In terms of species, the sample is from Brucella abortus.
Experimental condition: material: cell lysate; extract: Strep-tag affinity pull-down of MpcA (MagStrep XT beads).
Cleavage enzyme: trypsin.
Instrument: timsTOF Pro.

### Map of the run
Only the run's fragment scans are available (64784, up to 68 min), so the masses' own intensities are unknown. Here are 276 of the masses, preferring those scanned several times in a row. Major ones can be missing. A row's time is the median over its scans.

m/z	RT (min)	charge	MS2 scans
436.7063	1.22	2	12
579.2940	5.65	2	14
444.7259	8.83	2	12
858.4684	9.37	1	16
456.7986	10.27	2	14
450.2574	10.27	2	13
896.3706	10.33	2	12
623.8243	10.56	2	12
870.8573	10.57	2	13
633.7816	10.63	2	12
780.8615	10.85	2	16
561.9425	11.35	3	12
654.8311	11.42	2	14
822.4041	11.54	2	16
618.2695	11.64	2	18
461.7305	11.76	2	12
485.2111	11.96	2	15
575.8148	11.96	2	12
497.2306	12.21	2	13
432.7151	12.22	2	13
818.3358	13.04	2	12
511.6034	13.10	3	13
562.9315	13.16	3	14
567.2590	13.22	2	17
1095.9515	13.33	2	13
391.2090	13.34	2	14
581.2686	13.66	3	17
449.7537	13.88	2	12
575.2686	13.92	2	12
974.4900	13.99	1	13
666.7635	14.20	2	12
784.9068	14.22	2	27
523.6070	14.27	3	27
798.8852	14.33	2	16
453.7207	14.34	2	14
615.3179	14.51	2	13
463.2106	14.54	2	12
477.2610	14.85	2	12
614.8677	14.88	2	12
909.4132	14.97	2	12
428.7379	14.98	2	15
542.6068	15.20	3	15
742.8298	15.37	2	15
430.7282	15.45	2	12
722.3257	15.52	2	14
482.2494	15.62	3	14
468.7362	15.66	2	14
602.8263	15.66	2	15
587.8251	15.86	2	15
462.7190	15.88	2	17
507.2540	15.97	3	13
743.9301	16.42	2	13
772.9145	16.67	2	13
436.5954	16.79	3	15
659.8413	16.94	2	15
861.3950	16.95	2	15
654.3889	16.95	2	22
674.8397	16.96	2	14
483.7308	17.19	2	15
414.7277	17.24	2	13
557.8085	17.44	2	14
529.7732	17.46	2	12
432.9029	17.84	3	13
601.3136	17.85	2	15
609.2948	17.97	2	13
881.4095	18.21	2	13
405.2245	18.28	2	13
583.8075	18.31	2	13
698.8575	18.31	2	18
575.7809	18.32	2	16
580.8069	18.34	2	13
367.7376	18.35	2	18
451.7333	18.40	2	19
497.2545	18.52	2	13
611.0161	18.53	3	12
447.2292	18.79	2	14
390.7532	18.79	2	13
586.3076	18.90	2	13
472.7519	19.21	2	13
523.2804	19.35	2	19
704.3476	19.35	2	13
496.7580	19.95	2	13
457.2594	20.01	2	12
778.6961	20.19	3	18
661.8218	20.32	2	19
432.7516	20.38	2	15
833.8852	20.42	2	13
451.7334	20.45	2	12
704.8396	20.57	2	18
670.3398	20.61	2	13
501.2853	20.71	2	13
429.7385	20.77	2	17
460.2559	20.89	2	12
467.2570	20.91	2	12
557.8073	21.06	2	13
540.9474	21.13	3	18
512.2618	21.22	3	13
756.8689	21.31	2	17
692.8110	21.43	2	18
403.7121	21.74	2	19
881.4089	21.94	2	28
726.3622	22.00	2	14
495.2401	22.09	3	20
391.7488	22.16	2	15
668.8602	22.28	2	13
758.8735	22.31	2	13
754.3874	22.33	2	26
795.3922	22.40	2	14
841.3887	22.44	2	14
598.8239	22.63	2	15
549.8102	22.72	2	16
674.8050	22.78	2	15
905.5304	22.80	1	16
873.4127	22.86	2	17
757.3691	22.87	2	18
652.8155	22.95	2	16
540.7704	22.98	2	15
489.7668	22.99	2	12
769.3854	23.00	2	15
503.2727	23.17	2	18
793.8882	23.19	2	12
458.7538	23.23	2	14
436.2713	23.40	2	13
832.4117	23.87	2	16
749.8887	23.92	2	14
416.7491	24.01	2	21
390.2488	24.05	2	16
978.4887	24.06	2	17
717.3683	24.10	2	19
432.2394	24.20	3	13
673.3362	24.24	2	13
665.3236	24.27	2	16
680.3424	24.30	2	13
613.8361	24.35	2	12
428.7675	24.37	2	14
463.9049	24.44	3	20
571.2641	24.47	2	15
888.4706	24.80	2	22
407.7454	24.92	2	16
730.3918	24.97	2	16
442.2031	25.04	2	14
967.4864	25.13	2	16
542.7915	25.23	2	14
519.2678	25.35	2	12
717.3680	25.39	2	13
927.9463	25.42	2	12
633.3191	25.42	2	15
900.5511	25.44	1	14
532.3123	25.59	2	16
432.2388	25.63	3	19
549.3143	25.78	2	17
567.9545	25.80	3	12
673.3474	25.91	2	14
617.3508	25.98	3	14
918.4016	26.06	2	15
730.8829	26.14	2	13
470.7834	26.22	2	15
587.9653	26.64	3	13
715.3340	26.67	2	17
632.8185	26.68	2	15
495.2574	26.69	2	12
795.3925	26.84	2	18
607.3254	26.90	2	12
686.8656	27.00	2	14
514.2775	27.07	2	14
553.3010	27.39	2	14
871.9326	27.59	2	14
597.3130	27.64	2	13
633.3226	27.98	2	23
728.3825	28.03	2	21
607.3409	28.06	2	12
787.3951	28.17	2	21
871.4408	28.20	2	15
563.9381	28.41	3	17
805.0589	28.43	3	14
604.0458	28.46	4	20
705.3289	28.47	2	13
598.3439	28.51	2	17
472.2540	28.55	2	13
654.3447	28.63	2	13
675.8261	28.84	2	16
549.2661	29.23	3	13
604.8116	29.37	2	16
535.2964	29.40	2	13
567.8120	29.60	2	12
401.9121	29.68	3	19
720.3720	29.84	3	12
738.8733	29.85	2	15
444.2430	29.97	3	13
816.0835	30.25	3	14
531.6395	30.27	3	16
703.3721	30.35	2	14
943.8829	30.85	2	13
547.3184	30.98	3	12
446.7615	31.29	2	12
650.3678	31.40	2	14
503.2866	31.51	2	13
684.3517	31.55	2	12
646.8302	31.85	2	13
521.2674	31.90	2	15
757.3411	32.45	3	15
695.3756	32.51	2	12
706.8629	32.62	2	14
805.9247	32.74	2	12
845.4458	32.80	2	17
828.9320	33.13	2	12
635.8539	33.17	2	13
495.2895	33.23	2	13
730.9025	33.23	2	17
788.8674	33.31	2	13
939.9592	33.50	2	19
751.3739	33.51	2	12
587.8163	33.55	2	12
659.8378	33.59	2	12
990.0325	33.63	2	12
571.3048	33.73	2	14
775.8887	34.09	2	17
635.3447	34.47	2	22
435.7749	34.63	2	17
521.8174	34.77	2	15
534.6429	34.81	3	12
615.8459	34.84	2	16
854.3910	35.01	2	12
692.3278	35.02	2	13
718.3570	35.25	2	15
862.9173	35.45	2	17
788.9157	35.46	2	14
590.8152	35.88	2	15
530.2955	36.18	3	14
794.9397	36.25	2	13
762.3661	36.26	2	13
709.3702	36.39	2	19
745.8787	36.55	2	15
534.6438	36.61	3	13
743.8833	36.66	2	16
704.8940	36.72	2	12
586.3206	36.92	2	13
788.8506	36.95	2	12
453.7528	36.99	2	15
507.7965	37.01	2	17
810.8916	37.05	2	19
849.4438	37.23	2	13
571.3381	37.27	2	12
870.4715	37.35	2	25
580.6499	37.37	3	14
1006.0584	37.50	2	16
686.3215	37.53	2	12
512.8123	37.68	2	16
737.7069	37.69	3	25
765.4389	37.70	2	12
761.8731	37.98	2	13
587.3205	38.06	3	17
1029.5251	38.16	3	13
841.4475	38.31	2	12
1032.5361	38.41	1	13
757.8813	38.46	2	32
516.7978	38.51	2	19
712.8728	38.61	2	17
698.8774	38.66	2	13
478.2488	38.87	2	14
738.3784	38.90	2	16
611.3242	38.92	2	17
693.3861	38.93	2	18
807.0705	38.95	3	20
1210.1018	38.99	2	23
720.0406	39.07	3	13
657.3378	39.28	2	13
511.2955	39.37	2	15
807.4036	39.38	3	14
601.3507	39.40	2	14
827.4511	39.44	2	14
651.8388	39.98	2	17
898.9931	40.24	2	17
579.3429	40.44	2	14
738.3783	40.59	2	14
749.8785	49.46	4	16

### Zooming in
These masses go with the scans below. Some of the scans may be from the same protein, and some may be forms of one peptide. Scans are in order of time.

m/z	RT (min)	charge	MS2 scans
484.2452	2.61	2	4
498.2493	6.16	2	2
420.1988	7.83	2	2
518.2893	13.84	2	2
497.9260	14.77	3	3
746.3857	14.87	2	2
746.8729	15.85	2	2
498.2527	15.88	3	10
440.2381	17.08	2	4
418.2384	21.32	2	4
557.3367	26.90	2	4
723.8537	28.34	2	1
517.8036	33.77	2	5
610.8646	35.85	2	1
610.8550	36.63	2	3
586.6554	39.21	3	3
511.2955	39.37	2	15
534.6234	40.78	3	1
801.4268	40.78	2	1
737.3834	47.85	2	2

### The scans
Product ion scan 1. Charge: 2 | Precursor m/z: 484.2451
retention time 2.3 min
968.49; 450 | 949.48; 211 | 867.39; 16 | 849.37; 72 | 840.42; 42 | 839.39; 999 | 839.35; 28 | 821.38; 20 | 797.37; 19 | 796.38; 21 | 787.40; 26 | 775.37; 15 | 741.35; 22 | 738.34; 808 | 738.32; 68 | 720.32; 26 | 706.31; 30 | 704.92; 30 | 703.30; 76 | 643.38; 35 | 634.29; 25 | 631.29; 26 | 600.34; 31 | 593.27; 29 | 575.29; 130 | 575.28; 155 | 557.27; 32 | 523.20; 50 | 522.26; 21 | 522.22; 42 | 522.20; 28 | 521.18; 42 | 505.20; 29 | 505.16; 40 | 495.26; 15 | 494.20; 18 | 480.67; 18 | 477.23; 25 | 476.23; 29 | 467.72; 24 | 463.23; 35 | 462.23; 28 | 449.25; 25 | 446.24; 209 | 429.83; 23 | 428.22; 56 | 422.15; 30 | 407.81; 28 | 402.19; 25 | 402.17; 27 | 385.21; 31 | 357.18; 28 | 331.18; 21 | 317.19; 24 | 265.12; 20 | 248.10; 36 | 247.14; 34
Fragment annotation:
317.19: y3
446.24: y4
575.28: y5
738.34: y6
839.39: y7
522.26: b4
428.22: y4-18
557.27: y5-18
720.32: y6-18
821.38: y7-18
775.37: b7-18
523.20: int. TYEE
Best hit: KTYEEAAR
Assignment confidence: secure
From: Small ribosomal subunit protein uS4 (rpsD, Q57DS5)

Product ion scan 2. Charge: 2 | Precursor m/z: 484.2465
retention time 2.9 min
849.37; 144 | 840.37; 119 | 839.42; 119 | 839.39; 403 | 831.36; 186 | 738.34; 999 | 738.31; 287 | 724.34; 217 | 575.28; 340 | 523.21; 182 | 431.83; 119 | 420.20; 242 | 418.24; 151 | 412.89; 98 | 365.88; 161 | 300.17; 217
Same precursor as scan 1. Shared peaks include scan 1's y5, y6 and y7.
Fragment annotation:
575.28: y5
738.34: y6
839.39: y7
420.20: y7(2+)
300.17: y3-17
Best hit: KTYEEAAR
Assignment confidence: probable
From: Small ribosomal subunit protein uS4 (rpsD, Q57DS5)

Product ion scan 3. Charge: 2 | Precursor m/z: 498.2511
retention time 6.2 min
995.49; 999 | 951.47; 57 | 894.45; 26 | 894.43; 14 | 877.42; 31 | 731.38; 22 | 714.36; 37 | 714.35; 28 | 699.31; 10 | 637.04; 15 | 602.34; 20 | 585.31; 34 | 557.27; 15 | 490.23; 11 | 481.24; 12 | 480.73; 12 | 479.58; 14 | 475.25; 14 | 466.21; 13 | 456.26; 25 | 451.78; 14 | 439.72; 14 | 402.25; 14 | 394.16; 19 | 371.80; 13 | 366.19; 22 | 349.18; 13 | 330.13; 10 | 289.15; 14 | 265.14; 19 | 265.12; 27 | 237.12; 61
Fragment annotation:
402.25: y3
602.34: y5
731.38: y6
366.19: y6(2+)
894.45: y7
265.12: b2
394.16: b3
456.26: y4-17
585.31: y5-17
714.35: y6-17
877.42: y7-17
237.12: a2
995.49: precursor
Best hit: TYEEAARR
Assignment confidence: secure
From: Small ribosomal subunit protein uS4 (rpsD, Q57DS5)

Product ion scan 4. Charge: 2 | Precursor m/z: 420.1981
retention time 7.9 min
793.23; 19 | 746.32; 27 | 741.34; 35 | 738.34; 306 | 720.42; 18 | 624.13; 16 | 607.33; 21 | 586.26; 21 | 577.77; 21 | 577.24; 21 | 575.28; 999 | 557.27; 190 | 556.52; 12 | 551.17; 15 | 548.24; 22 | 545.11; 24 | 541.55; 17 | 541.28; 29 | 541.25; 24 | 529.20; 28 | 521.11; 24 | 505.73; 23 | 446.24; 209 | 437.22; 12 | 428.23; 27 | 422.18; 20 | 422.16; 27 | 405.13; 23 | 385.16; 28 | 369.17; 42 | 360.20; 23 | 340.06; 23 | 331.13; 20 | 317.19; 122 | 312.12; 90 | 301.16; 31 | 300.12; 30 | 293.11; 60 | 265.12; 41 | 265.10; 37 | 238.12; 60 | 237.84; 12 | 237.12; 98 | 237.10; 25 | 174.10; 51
Relative to scan 1, this peptide measures about 128.09 Da lighter. Shared peaks include scan 1's y3, y4, y5 and y6.
Fragment annotation:
317.19: y3
446.24: y4
575.28: y5
738.34: y6
265.12: b2
428.23: y4-18
557.27: y5-18
237.12: a2
293.11: int. YE
Best hit: TYEEAAR
Assignment confidence: secure
From: Small ribosomal subunit protein uS4 (rpsD, Q57DS5)

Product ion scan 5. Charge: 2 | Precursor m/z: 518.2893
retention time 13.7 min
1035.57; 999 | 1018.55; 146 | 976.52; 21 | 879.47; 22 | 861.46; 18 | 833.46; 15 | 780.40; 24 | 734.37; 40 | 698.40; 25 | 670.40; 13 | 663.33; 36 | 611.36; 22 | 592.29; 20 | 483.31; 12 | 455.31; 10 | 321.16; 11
Fragment annotation:
780.40: y6
879.47: y7
483.31: b4
611.36: b5
698.40: b6
861.46: b7
321.16: y2-17
455.31: a4
670.40: a6
833.46: a7
1035.57: precursor
Best hit: RVNIQSYR
Assignment confidence: probable
From: Small ribosomal subunit protein uS4 (rpsD, Q57DS5)

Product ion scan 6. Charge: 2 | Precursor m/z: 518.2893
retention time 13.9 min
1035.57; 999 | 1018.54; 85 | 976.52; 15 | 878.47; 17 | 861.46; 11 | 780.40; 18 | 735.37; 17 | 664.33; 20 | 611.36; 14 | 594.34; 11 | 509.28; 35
Same precursor as scan 5 and at about the same time. The peaks in common include that scan's b5, b7 and y6.
Fragment annotation:
780.40: y6
611.36: b5
861.46: b7
594.34: b5-17
509.28: precursor-18(2+)
1035.57: precursor
Best hit: RVNIQSYR
Assignment confidence: probable
From: Small ribosomal subunit protein uS4 (rpsD, Q57DS5)

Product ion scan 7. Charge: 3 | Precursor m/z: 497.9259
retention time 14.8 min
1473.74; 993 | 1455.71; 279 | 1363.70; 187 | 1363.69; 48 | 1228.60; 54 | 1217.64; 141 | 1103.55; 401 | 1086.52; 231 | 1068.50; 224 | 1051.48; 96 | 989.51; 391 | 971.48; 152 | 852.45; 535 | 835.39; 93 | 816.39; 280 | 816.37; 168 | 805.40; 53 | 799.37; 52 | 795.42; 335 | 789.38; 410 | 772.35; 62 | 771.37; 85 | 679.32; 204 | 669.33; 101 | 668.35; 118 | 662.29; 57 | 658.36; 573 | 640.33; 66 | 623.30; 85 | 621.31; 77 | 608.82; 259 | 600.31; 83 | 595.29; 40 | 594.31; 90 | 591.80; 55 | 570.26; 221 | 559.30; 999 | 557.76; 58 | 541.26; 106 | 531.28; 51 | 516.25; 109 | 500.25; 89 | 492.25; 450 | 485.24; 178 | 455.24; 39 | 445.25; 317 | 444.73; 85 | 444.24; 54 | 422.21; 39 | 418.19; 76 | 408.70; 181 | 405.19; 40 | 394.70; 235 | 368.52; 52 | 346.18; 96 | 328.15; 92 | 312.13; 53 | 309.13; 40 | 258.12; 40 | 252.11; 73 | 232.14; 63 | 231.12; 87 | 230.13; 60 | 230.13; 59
Fragment annotation:
232.14: y2
346.18: y3
445.25: y4
559.30: y5
658.36: y6
795.42: y7
852.45: y8
989.51: y9
1103.55: y10
368.52: y10(3+)
608.82: y11(2+)
1363.70: y12
1086.52: y10-17
600.31: y11-17(2+)
258.12: b2-18
623.30: b5-17
816.39: b7-18
408.70: b7-18(2+)
252.11: int. NH
309.13: int. NHG
422.21: int. INHG
Best hit: QFINHGHVNVNGR
Assignment confidence: secure
From: Small ribosomal subunit protein uS4 (rpsD, Q57DS5)

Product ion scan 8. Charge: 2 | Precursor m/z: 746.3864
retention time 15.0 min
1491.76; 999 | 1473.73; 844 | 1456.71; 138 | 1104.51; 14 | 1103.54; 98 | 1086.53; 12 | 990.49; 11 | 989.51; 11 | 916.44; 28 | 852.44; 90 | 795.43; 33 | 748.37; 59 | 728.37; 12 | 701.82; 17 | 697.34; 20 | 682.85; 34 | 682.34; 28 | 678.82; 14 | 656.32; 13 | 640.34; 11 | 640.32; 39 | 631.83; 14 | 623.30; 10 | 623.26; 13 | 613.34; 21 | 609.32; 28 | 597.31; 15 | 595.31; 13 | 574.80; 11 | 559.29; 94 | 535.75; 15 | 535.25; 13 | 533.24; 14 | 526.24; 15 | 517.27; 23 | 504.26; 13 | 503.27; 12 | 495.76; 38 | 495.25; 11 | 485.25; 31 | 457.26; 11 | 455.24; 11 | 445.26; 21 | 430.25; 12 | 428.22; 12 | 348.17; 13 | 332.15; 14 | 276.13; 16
The same neutral mass as scan 7, at another charge and at about the same time. The peaks in common include scan 7's y4, y5, y7, y8, y9 and y10.
Fragment annotation:
445.26: y4
559.29: y5
795.43: y7
852.44: y8
989.51: y9
495.25: y9(2+)
1103.54: y10
682.34: y12(2+)
276.13: b2
503.27: b4
640.32: b5
697.34: b6
428.22: y4-17
1086.53: y10-17
485.25: b4-18
623.30: b5-17
916.44: b8-17
1491.76: precursor
682.85: y12(2+) M+1
Best hit: QFINHGHVNVNGR
Assignment confidence: secure
From: Small ribosomal subunit protein uS4 (rpsD, Q57DS5)

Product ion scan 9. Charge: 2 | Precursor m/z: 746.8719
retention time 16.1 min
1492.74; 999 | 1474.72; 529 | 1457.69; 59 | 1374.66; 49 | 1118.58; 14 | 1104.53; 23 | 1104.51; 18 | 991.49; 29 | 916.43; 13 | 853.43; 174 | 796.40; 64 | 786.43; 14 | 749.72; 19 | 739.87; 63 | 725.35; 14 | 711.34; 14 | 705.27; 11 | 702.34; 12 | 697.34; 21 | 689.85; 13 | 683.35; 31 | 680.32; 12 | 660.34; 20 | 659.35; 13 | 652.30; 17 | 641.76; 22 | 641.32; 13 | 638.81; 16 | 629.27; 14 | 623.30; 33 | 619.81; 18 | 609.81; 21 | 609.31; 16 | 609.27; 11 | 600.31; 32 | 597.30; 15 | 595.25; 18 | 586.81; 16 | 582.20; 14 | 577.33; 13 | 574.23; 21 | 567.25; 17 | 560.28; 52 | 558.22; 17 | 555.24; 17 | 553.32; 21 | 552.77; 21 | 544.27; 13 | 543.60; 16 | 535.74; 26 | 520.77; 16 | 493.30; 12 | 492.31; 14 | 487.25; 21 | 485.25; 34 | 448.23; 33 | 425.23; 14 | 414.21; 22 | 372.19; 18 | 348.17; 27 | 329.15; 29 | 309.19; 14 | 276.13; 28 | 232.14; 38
Against scan 8, the neutral mass is about 0.97 Da heavier. The peaks in common include scan 8's b2 and b6. Shifted by that mass: scan 8's y7 to 796.40, y8 to 853.43, y10 to 1104.53.
Fragment annotation:
232.14: y2
560.28: y5
659.35: y6
796.40: y7
853.43: y8
1104.53: y10
552.77: y10(2+)
609.31: y11(2+)
276.13: b2
697.34: b6
372.19: b3-17
485.25: b4-18
623.30: b5-17
680.32: b6-17
916.43: b8-17
1492.74: precursor
Best hit: QFINHGHVNVN(deam)GR
Assignment confidence: favoured
Other possibilities: QFINHGHVN(deam)VNGR [outside chance]
These differ only in where the modification sits.
From: Small ribosomal subunit protein uS4 (rpsD, Q57DS5)

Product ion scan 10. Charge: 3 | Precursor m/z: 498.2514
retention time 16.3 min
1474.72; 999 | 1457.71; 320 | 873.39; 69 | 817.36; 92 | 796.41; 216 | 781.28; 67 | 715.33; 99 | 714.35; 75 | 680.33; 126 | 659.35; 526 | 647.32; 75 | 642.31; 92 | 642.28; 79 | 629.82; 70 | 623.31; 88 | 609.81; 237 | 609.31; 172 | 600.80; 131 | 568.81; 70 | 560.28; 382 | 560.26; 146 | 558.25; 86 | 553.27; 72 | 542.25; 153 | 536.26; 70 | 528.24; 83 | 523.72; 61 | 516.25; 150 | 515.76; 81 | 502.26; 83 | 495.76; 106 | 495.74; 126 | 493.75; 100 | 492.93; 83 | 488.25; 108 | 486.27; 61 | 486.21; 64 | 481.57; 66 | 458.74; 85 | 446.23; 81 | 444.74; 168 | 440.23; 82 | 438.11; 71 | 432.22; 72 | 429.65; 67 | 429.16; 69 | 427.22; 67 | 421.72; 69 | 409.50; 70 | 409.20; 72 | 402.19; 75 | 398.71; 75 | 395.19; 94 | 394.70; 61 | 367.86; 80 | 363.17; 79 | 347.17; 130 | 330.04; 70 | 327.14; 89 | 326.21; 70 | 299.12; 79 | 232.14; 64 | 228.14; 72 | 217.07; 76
Compared with scan 8, this peptide measures about 0.97 Da heavier. Moved by the same mass, divided by the ion's charge: that scan's y4 to 446.23, y7 to 796.41, y9(2+) to 495.74.
Fragment annotation:
232.14: y2
347.17: y3
446.23: y4
560.28: y5
659.35: y6
796.41: y7
398.71: y7(2+)
427.22: y8(2+)
495.74: y9(2+)
609.31: y11(2+)
642.31: y6-17
600.80: y11-17(2+)
817.36: b7-17
609.81: y11(2+) M+1
Best hit: QFINHGHVNVN(deam)GR
Assignment confidence: secure
From: Small ribosomal subunit protein uS4 (rpsD, Q57DS5)

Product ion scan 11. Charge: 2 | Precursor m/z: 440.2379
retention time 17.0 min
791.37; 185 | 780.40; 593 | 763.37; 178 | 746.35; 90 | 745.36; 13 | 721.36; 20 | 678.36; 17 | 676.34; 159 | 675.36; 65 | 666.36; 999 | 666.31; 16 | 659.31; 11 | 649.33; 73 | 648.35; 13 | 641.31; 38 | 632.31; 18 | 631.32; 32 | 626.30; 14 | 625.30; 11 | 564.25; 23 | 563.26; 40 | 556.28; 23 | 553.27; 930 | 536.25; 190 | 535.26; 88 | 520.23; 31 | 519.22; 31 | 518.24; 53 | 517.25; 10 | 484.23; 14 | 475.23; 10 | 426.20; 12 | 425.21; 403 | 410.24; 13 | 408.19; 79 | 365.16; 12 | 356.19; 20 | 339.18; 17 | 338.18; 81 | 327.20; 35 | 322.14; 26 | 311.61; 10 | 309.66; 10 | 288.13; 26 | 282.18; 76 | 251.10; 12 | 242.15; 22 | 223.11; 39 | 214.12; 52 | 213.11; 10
Fragment annotation:
338.18: y2
425.21: y3
553.27: y4
666.36: y5
780.40: y6
214.12: b2
327.20: b3
408.19: y3-17
535.26: y4-18
536.25: y4-17
649.33: y5-17
763.37: y6-17
223.11: int. SY-28
242.15: int. IQ
251.10: int. SY
356.19: int. NIQ
Best hit: VNIQSYR
Assignment confidence: secure
From: Small ribosomal subunit protein uS4 (rpsD, Q57DS5)

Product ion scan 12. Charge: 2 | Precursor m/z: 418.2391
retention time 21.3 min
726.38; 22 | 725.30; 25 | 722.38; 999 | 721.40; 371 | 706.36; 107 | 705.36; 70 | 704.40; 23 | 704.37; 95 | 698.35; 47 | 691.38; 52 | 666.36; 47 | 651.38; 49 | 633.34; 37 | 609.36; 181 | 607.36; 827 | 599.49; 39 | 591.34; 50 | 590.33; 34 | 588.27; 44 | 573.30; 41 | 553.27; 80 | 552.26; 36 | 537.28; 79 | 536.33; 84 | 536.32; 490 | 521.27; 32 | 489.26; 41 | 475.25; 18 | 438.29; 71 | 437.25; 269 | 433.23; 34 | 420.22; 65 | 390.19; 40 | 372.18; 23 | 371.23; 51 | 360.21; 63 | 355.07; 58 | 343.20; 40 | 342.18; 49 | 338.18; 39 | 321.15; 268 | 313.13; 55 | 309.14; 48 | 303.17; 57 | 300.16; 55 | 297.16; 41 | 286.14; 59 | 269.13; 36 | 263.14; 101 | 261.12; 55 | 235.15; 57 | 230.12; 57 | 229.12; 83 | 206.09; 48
Fragment annotation:
338.18: y2
437.25: y3
536.32: y4
607.36: y5
722.38: y6
229.12: b2
300.16: b3
321.15: y2-17
420.22: y3-17
590.33: y5-17
704.37: y6-18
705.36: y6-17
263.14: int. VY
Best hit: LDAVVYR
Assignment confidence: secure
From: Small ribosomal subunit protein uS4 (rpsD, Q57DS5)

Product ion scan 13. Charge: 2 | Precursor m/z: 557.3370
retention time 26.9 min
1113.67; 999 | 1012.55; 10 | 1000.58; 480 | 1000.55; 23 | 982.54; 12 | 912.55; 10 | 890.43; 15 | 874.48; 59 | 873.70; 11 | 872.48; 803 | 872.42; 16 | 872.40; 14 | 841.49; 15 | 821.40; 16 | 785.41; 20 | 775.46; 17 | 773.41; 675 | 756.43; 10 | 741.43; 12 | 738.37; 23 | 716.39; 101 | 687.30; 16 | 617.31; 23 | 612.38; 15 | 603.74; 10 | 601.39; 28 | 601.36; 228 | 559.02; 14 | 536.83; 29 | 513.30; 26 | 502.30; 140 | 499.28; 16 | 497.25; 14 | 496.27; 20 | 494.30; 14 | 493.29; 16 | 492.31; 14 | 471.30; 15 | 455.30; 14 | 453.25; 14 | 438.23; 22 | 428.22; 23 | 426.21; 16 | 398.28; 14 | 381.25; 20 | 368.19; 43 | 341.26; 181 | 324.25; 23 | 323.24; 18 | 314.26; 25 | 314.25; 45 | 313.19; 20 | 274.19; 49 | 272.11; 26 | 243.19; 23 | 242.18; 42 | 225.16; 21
Fragment annotation:
274.19: y2
502.30: y4
601.36: y5
716.39: y6
773.41: y7
872.48: y8
1000.58: y9
242.18: b2
341.26: b3
398.28: b4
513.30: b5
612.38: b6
225.16: b2-17
323.24: b3-18
381.25: b4-17
496.27: b5-17
1113.67: precursor
Best hit: LKVGDVVEVR
Assignment confidence: secure
From: Small ribosomal subunit protein uS4 (rpsD, Q57DS5)

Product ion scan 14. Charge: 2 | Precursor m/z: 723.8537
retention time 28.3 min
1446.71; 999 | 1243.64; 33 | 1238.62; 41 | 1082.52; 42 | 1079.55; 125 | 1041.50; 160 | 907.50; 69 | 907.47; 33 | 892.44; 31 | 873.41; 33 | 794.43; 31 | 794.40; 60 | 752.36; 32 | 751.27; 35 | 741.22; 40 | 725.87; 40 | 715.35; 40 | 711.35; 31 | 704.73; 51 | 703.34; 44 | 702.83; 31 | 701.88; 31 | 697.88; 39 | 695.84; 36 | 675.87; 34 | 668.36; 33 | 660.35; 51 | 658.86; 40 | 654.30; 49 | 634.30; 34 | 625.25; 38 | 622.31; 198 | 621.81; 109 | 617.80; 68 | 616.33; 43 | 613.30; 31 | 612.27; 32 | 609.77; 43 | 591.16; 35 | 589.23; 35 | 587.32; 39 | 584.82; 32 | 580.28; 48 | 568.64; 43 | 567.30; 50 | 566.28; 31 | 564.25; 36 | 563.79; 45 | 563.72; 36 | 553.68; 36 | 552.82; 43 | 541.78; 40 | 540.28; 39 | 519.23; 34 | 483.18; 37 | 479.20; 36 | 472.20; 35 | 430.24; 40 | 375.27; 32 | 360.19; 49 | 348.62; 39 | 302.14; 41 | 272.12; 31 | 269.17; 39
Fragment annotation:
794.43: y6
907.50: y7
1079.55: y9
540.28: y9(2+)
621.81: y10(2+)
613.30: y10-17(2+)
715.35: precursor-17(2+)
1446.71: precursor
Best hit: GFYGDISEKQFR
Assignment confidence: probable
From: Small ribosomal subunit protein uS4 (rpsD, Q57DS5)

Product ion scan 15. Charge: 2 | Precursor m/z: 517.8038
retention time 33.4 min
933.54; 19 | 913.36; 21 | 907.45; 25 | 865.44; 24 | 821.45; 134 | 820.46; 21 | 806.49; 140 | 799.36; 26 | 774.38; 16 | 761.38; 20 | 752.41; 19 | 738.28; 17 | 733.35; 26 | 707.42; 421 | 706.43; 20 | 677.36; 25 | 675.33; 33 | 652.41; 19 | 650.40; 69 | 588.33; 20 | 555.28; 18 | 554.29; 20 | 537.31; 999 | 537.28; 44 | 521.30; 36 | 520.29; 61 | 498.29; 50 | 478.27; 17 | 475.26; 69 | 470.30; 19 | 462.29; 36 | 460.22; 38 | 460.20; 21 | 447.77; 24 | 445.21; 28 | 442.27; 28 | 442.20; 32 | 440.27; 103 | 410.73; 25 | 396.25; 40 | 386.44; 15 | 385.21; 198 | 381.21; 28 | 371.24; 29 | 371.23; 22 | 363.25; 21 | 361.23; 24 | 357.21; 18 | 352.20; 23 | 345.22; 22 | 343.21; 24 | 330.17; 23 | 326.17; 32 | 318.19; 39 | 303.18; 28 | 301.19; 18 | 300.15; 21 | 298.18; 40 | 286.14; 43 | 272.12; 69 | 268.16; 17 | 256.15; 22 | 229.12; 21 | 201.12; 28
Compared with scan 12, the neutral mass is about 199.13 Da heavier. Shared peaks include scan 12's b2 and b3. Shifted by that mass: that scan's y2 to 537.31 (y4 here), y5 to 806.49 (y7 here).
Fragment annotation:
537.31: y4
806.49: y7
229.12: b2
300.15: b3
498.29: b5
520.29: y4-17
381.21: b4-18
201.12: a2
470.30: a5
385.21: int. DAVV
Best hit: LDAVVYRAK
Assignment confidence: favoured
From: Small ribosomal subunit protein uS4 (rpsD, Q57DS5), if the peptide is right

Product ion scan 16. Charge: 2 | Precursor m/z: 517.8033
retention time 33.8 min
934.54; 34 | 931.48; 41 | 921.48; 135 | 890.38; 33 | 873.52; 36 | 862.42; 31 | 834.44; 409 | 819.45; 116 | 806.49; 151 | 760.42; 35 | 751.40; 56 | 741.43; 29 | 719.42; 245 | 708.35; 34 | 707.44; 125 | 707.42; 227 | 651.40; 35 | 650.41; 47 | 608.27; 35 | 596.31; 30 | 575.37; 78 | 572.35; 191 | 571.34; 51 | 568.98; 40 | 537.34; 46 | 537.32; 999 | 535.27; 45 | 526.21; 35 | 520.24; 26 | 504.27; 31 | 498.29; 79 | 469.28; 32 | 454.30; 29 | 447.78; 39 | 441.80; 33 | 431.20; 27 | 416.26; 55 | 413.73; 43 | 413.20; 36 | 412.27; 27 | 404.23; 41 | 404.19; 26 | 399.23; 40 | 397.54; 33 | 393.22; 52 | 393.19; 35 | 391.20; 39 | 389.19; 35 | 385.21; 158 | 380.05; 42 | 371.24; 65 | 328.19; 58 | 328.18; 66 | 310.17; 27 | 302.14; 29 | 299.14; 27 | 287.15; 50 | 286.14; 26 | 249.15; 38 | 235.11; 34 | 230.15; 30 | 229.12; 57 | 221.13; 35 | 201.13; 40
Fragment annotation:
537.32: y4
707.42: y6
806.49: y7
229.12: b2
328.19: b3
399.23: b4
498.29: b5
310.17: b3-18
201.13: a2
385.21: int. DVAV
Best hit: LDVAVYRAK
Assignment confidence: uncertain
Other possibilities: LDAVVYRAK [outside chance]
The peaks leave doubt about the order of one residue pair.
Probably mixed in: LSDFGVQLR/2 at m/z 517.79, with y3 416.26, b5 520.24, y5 572.35, y6 719.42, y7 834.44, y8 921.48

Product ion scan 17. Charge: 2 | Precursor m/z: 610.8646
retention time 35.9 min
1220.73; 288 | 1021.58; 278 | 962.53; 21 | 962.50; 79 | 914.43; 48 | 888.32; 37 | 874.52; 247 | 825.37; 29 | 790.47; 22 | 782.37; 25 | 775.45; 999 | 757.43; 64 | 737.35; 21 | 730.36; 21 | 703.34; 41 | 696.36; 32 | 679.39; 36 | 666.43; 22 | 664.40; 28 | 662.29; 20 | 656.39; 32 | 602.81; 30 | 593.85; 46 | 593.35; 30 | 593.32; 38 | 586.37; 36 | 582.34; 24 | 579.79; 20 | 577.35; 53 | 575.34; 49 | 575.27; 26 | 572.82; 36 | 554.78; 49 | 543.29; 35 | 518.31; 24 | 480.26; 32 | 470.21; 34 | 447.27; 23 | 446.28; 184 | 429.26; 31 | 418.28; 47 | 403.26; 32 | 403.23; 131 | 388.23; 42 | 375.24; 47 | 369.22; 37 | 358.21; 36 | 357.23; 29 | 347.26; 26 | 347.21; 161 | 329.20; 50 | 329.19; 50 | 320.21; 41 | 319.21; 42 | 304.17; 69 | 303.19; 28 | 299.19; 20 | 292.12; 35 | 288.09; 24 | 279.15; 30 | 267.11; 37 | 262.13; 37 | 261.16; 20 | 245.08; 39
Fragment annotation:
577.35: y5
775.45: y7
388.23: y7(2+)
874.52: y8
1021.58: y9
575.34: y10(2+)
347.21: b3
446.28: b4
757.43: y7-18
329.20: b3-18
429.26: b4-17
319.21: a3
418.28: a4
375.24: int. KFV
403.23: int. IFAA
Best hit: AKFVPTIFAAR
Assignment confidence: secure
From: Small ribosomal subunit protein uS4 (rpsD, Q57DS5)

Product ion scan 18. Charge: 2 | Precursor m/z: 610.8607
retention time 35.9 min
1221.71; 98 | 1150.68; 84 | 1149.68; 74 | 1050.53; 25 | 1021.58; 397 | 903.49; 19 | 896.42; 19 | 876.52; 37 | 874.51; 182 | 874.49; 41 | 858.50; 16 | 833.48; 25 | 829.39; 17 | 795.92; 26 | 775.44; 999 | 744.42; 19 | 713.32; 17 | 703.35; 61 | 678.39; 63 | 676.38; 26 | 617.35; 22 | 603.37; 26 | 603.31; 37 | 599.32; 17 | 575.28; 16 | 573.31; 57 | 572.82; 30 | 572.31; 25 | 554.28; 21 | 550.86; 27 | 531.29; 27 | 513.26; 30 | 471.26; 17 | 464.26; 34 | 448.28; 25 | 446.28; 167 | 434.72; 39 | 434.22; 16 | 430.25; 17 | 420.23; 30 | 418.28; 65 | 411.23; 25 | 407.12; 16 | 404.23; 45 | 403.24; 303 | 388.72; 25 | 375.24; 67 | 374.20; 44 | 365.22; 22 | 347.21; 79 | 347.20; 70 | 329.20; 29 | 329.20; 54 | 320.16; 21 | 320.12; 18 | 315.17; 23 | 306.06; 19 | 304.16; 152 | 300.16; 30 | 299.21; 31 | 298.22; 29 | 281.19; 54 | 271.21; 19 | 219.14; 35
The same precursor as scan 17 and at about the same time. Recurring here: that scan's b3, b4, y7, y8 and y9.
Fragment annotation:
464.26: y4
678.39: y6
775.44: y7
874.51: y8
1021.58: y9
1149.68: y10
347.21: b3
446.28: b4
329.20: b3-18
418.28: a4
375.24: int. KFV
403.24: int. IFAA
1150.68: y10 M+1
Best hit: AKFVPTIFAAR
Assignment confidence: secure
From: Small ribosomal subunit protein uS4 (rpsD, Q57DS5)

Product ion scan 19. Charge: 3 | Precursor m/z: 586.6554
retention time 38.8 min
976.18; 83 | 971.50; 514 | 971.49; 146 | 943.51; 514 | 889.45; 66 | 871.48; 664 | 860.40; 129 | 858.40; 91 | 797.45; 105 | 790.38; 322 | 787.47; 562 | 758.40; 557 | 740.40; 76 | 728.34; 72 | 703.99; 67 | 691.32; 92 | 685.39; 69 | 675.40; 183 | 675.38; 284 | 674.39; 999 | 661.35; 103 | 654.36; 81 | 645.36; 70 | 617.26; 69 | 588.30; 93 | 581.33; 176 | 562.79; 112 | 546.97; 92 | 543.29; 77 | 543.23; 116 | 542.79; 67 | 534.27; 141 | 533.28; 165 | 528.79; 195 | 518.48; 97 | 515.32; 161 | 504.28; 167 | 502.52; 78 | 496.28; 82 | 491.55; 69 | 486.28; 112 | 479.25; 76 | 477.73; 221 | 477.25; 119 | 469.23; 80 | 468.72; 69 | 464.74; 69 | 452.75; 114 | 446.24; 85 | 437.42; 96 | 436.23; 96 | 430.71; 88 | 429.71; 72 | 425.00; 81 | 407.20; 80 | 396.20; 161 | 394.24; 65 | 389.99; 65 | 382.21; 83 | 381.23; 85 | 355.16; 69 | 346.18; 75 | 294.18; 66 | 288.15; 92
Fragment annotation:
504.28: y4
674.39: y6
787.47: y7
394.24: y7(2+)
858.40: b8
429.71: b8(2+)
971.49: b9
542.79: b10(2+)
477.25: b9-18(2+)
477.73: b9-17(2+)
562.79: b11-17(2+)
675.38: b13-18(2+)
740.40: b14-17(2+)
543.29: b10(2+) M+1
Best hit: RKGDTGENLIGLLESR
Assignment confidence: probable
From: Small ribosomal subunit protein uS4 (rpsD, Q57DS5)

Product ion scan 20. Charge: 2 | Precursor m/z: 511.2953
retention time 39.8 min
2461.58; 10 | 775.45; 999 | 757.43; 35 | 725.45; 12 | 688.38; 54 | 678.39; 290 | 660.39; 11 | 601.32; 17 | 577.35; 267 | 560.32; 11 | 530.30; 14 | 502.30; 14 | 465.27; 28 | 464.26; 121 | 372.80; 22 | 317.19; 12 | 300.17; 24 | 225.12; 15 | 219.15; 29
Against scan 18, this peptide measures about 199.13 Da lighter. Shared peaks include that scan's y4, y6 and y7.
Fragment annotation:
317.19: y3
464.26: y4
577.35: y5
678.39: y6
775.45: y7
300.17: y3-17
560.32: y5-17
660.39: y6-18
757.43: y7-18
219.15: a2
530.30: int. PTIFA
Best hit: FVPTIFAAR
Assignment confidence: secure
From: Small ribosomal subunit protein uS4 (rpsD, Q57DS5)

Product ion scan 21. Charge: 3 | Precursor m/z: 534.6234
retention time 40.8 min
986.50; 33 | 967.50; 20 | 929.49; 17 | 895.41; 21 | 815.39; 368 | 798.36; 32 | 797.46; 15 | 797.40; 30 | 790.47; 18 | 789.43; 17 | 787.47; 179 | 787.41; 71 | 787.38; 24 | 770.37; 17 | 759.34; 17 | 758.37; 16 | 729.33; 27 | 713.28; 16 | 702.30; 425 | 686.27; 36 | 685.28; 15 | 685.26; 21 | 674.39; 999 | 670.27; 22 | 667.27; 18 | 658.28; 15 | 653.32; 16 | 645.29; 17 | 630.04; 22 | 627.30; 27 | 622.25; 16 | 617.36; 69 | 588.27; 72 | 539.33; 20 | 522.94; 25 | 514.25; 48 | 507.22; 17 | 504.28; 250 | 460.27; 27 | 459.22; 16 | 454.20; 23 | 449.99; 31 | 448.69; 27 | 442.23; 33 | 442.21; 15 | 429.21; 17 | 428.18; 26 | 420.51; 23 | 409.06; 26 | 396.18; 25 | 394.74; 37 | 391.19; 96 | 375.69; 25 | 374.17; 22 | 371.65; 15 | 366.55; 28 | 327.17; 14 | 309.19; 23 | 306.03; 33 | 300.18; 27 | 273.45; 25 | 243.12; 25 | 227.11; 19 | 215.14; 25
Against scan 19, this peptide measures about 156.10 Da lighter. Recurring here: scan 19's y4, y6 and y7. Moved by the same mass: that scan's b8 to 702.30 (b7 here), b9 to 815.39 (b8 here).
Fragment annotation:
391.19: y3
504.28: y4
617.36: y5
309.19: y5(2+)
674.39: y6
787.47: y7
459.22: b5
588.27: b6
702.30: b7
815.39: b8
374.17: y3-17
300.18: y5-18(2+)
685.28: b7-17
798.36: b8-17
967.50: b10-18
Best hit: KGDTGENLIGLLESR
Assignment confidence: secure
From: Small ribosomal subunit protein uS4 (rpsD, Q57DS5)

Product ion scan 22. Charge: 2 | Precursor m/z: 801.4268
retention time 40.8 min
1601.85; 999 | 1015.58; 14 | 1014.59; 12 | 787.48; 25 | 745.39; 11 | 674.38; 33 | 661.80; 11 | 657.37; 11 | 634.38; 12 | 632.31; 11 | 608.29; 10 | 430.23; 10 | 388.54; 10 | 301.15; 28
Fragment annotation:
674.38: y6
787.48: y7
1014.59: y9
301.15: b3
1601.85: precursor
1015.58: y9 M+1
Best hit: KGDTGENLIGLLESR
Assignment confidence: probable
From: Small ribosomal subunit protein uS4 (rpsD, Q57DS5)

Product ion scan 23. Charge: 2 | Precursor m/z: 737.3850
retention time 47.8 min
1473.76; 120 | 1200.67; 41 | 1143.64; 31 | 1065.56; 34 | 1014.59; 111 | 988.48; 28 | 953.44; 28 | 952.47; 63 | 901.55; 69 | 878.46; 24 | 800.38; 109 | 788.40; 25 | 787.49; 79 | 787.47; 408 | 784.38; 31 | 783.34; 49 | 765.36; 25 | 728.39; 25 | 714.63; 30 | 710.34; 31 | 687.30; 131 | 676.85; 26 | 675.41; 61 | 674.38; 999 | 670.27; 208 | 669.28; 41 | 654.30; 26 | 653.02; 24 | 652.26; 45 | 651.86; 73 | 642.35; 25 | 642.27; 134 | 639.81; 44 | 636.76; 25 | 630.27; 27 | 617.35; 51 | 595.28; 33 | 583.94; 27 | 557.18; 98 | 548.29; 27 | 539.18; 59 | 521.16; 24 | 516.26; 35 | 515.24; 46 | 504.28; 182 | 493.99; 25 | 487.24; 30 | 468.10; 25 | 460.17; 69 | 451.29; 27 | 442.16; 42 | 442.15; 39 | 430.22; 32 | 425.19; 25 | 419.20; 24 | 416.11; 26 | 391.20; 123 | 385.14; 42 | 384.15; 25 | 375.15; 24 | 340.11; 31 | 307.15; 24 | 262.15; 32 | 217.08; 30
Compared with scan 22, the neutral mass is about 128.08 Da lighter. Shared peaks include scan 22's y6, y7 and y9.
Fragment annotation:
262.15: y2
391.20: y3
504.28: y4
617.35: y5
674.38: y6
787.47: y7
1014.59: y9
1143.64: y10
1200.67: y11
460.17: b5
687.30: b7
800.38: b8
642.35: y12-18(2+)
442.15: b5-18
557.18: b6-17
669.28: b7-18
670.27: b7-17
783.34: b8-17
952.47: b10-18
1065.56: b11-18
728.39: precursor-18(2+)
1473.76: precursor
Best hit: GDTGENLIGLLESR
Assignment confidence: secure
From: Small ribosomal subunit protein uS4 (rpsD, Q57DS5)

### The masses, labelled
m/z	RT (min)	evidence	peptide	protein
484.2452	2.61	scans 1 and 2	KTYEEAAR	rpsD
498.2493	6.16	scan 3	TYEEAARR	rpsD
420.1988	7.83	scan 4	TYEEAAR	rpsD
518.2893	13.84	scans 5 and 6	RVNIQSYR	rpsD
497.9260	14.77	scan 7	QFINHGHVNVNGR	rpsD
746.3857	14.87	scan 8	QFINHGHVNVNGR	rpsD
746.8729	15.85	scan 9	QFINHGHVNVN(deam)GR (site uncertain)	rpsD
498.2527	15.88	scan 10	QFINHGHVNVN(deam)GR	rpsD
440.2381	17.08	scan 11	VNIQSYR	rpsD
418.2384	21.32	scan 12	LDAVVYR	rpsD
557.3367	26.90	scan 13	LKVGDVVEVR	rpsD
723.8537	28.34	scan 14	GFYGDISEKQFR	rpsD
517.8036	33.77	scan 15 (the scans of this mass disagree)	LDAVVYRAK (uncertain)	rpsD, if the peptide is right
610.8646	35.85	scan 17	AKFVPTIFAAR	rpsD
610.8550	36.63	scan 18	AKFVPTIFAAR	rpsD
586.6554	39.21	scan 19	RKGDTGENLIGLLESR	rpsD
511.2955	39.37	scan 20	FVPTIFAAR	rpsD
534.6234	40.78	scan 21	KGDTGENLIGLLESR	rpsD
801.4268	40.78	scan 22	KGDTGENLIGLLESR	rpsD
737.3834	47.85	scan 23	GDTGENLIGLLESR	rpsD

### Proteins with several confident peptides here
- Scans 1, 2, 3, 4, 5, 6, 7, 8, 9, 10, 11, 12, 13, 14, 17, 18, 19, 20, 21, 22 and 23: 14 peptides of Small ribosomal subunit protein uS4 (rpsD, Q57DS5). These scans cover residues 60-144 of its 205 residues. Scan 15 may belong here too.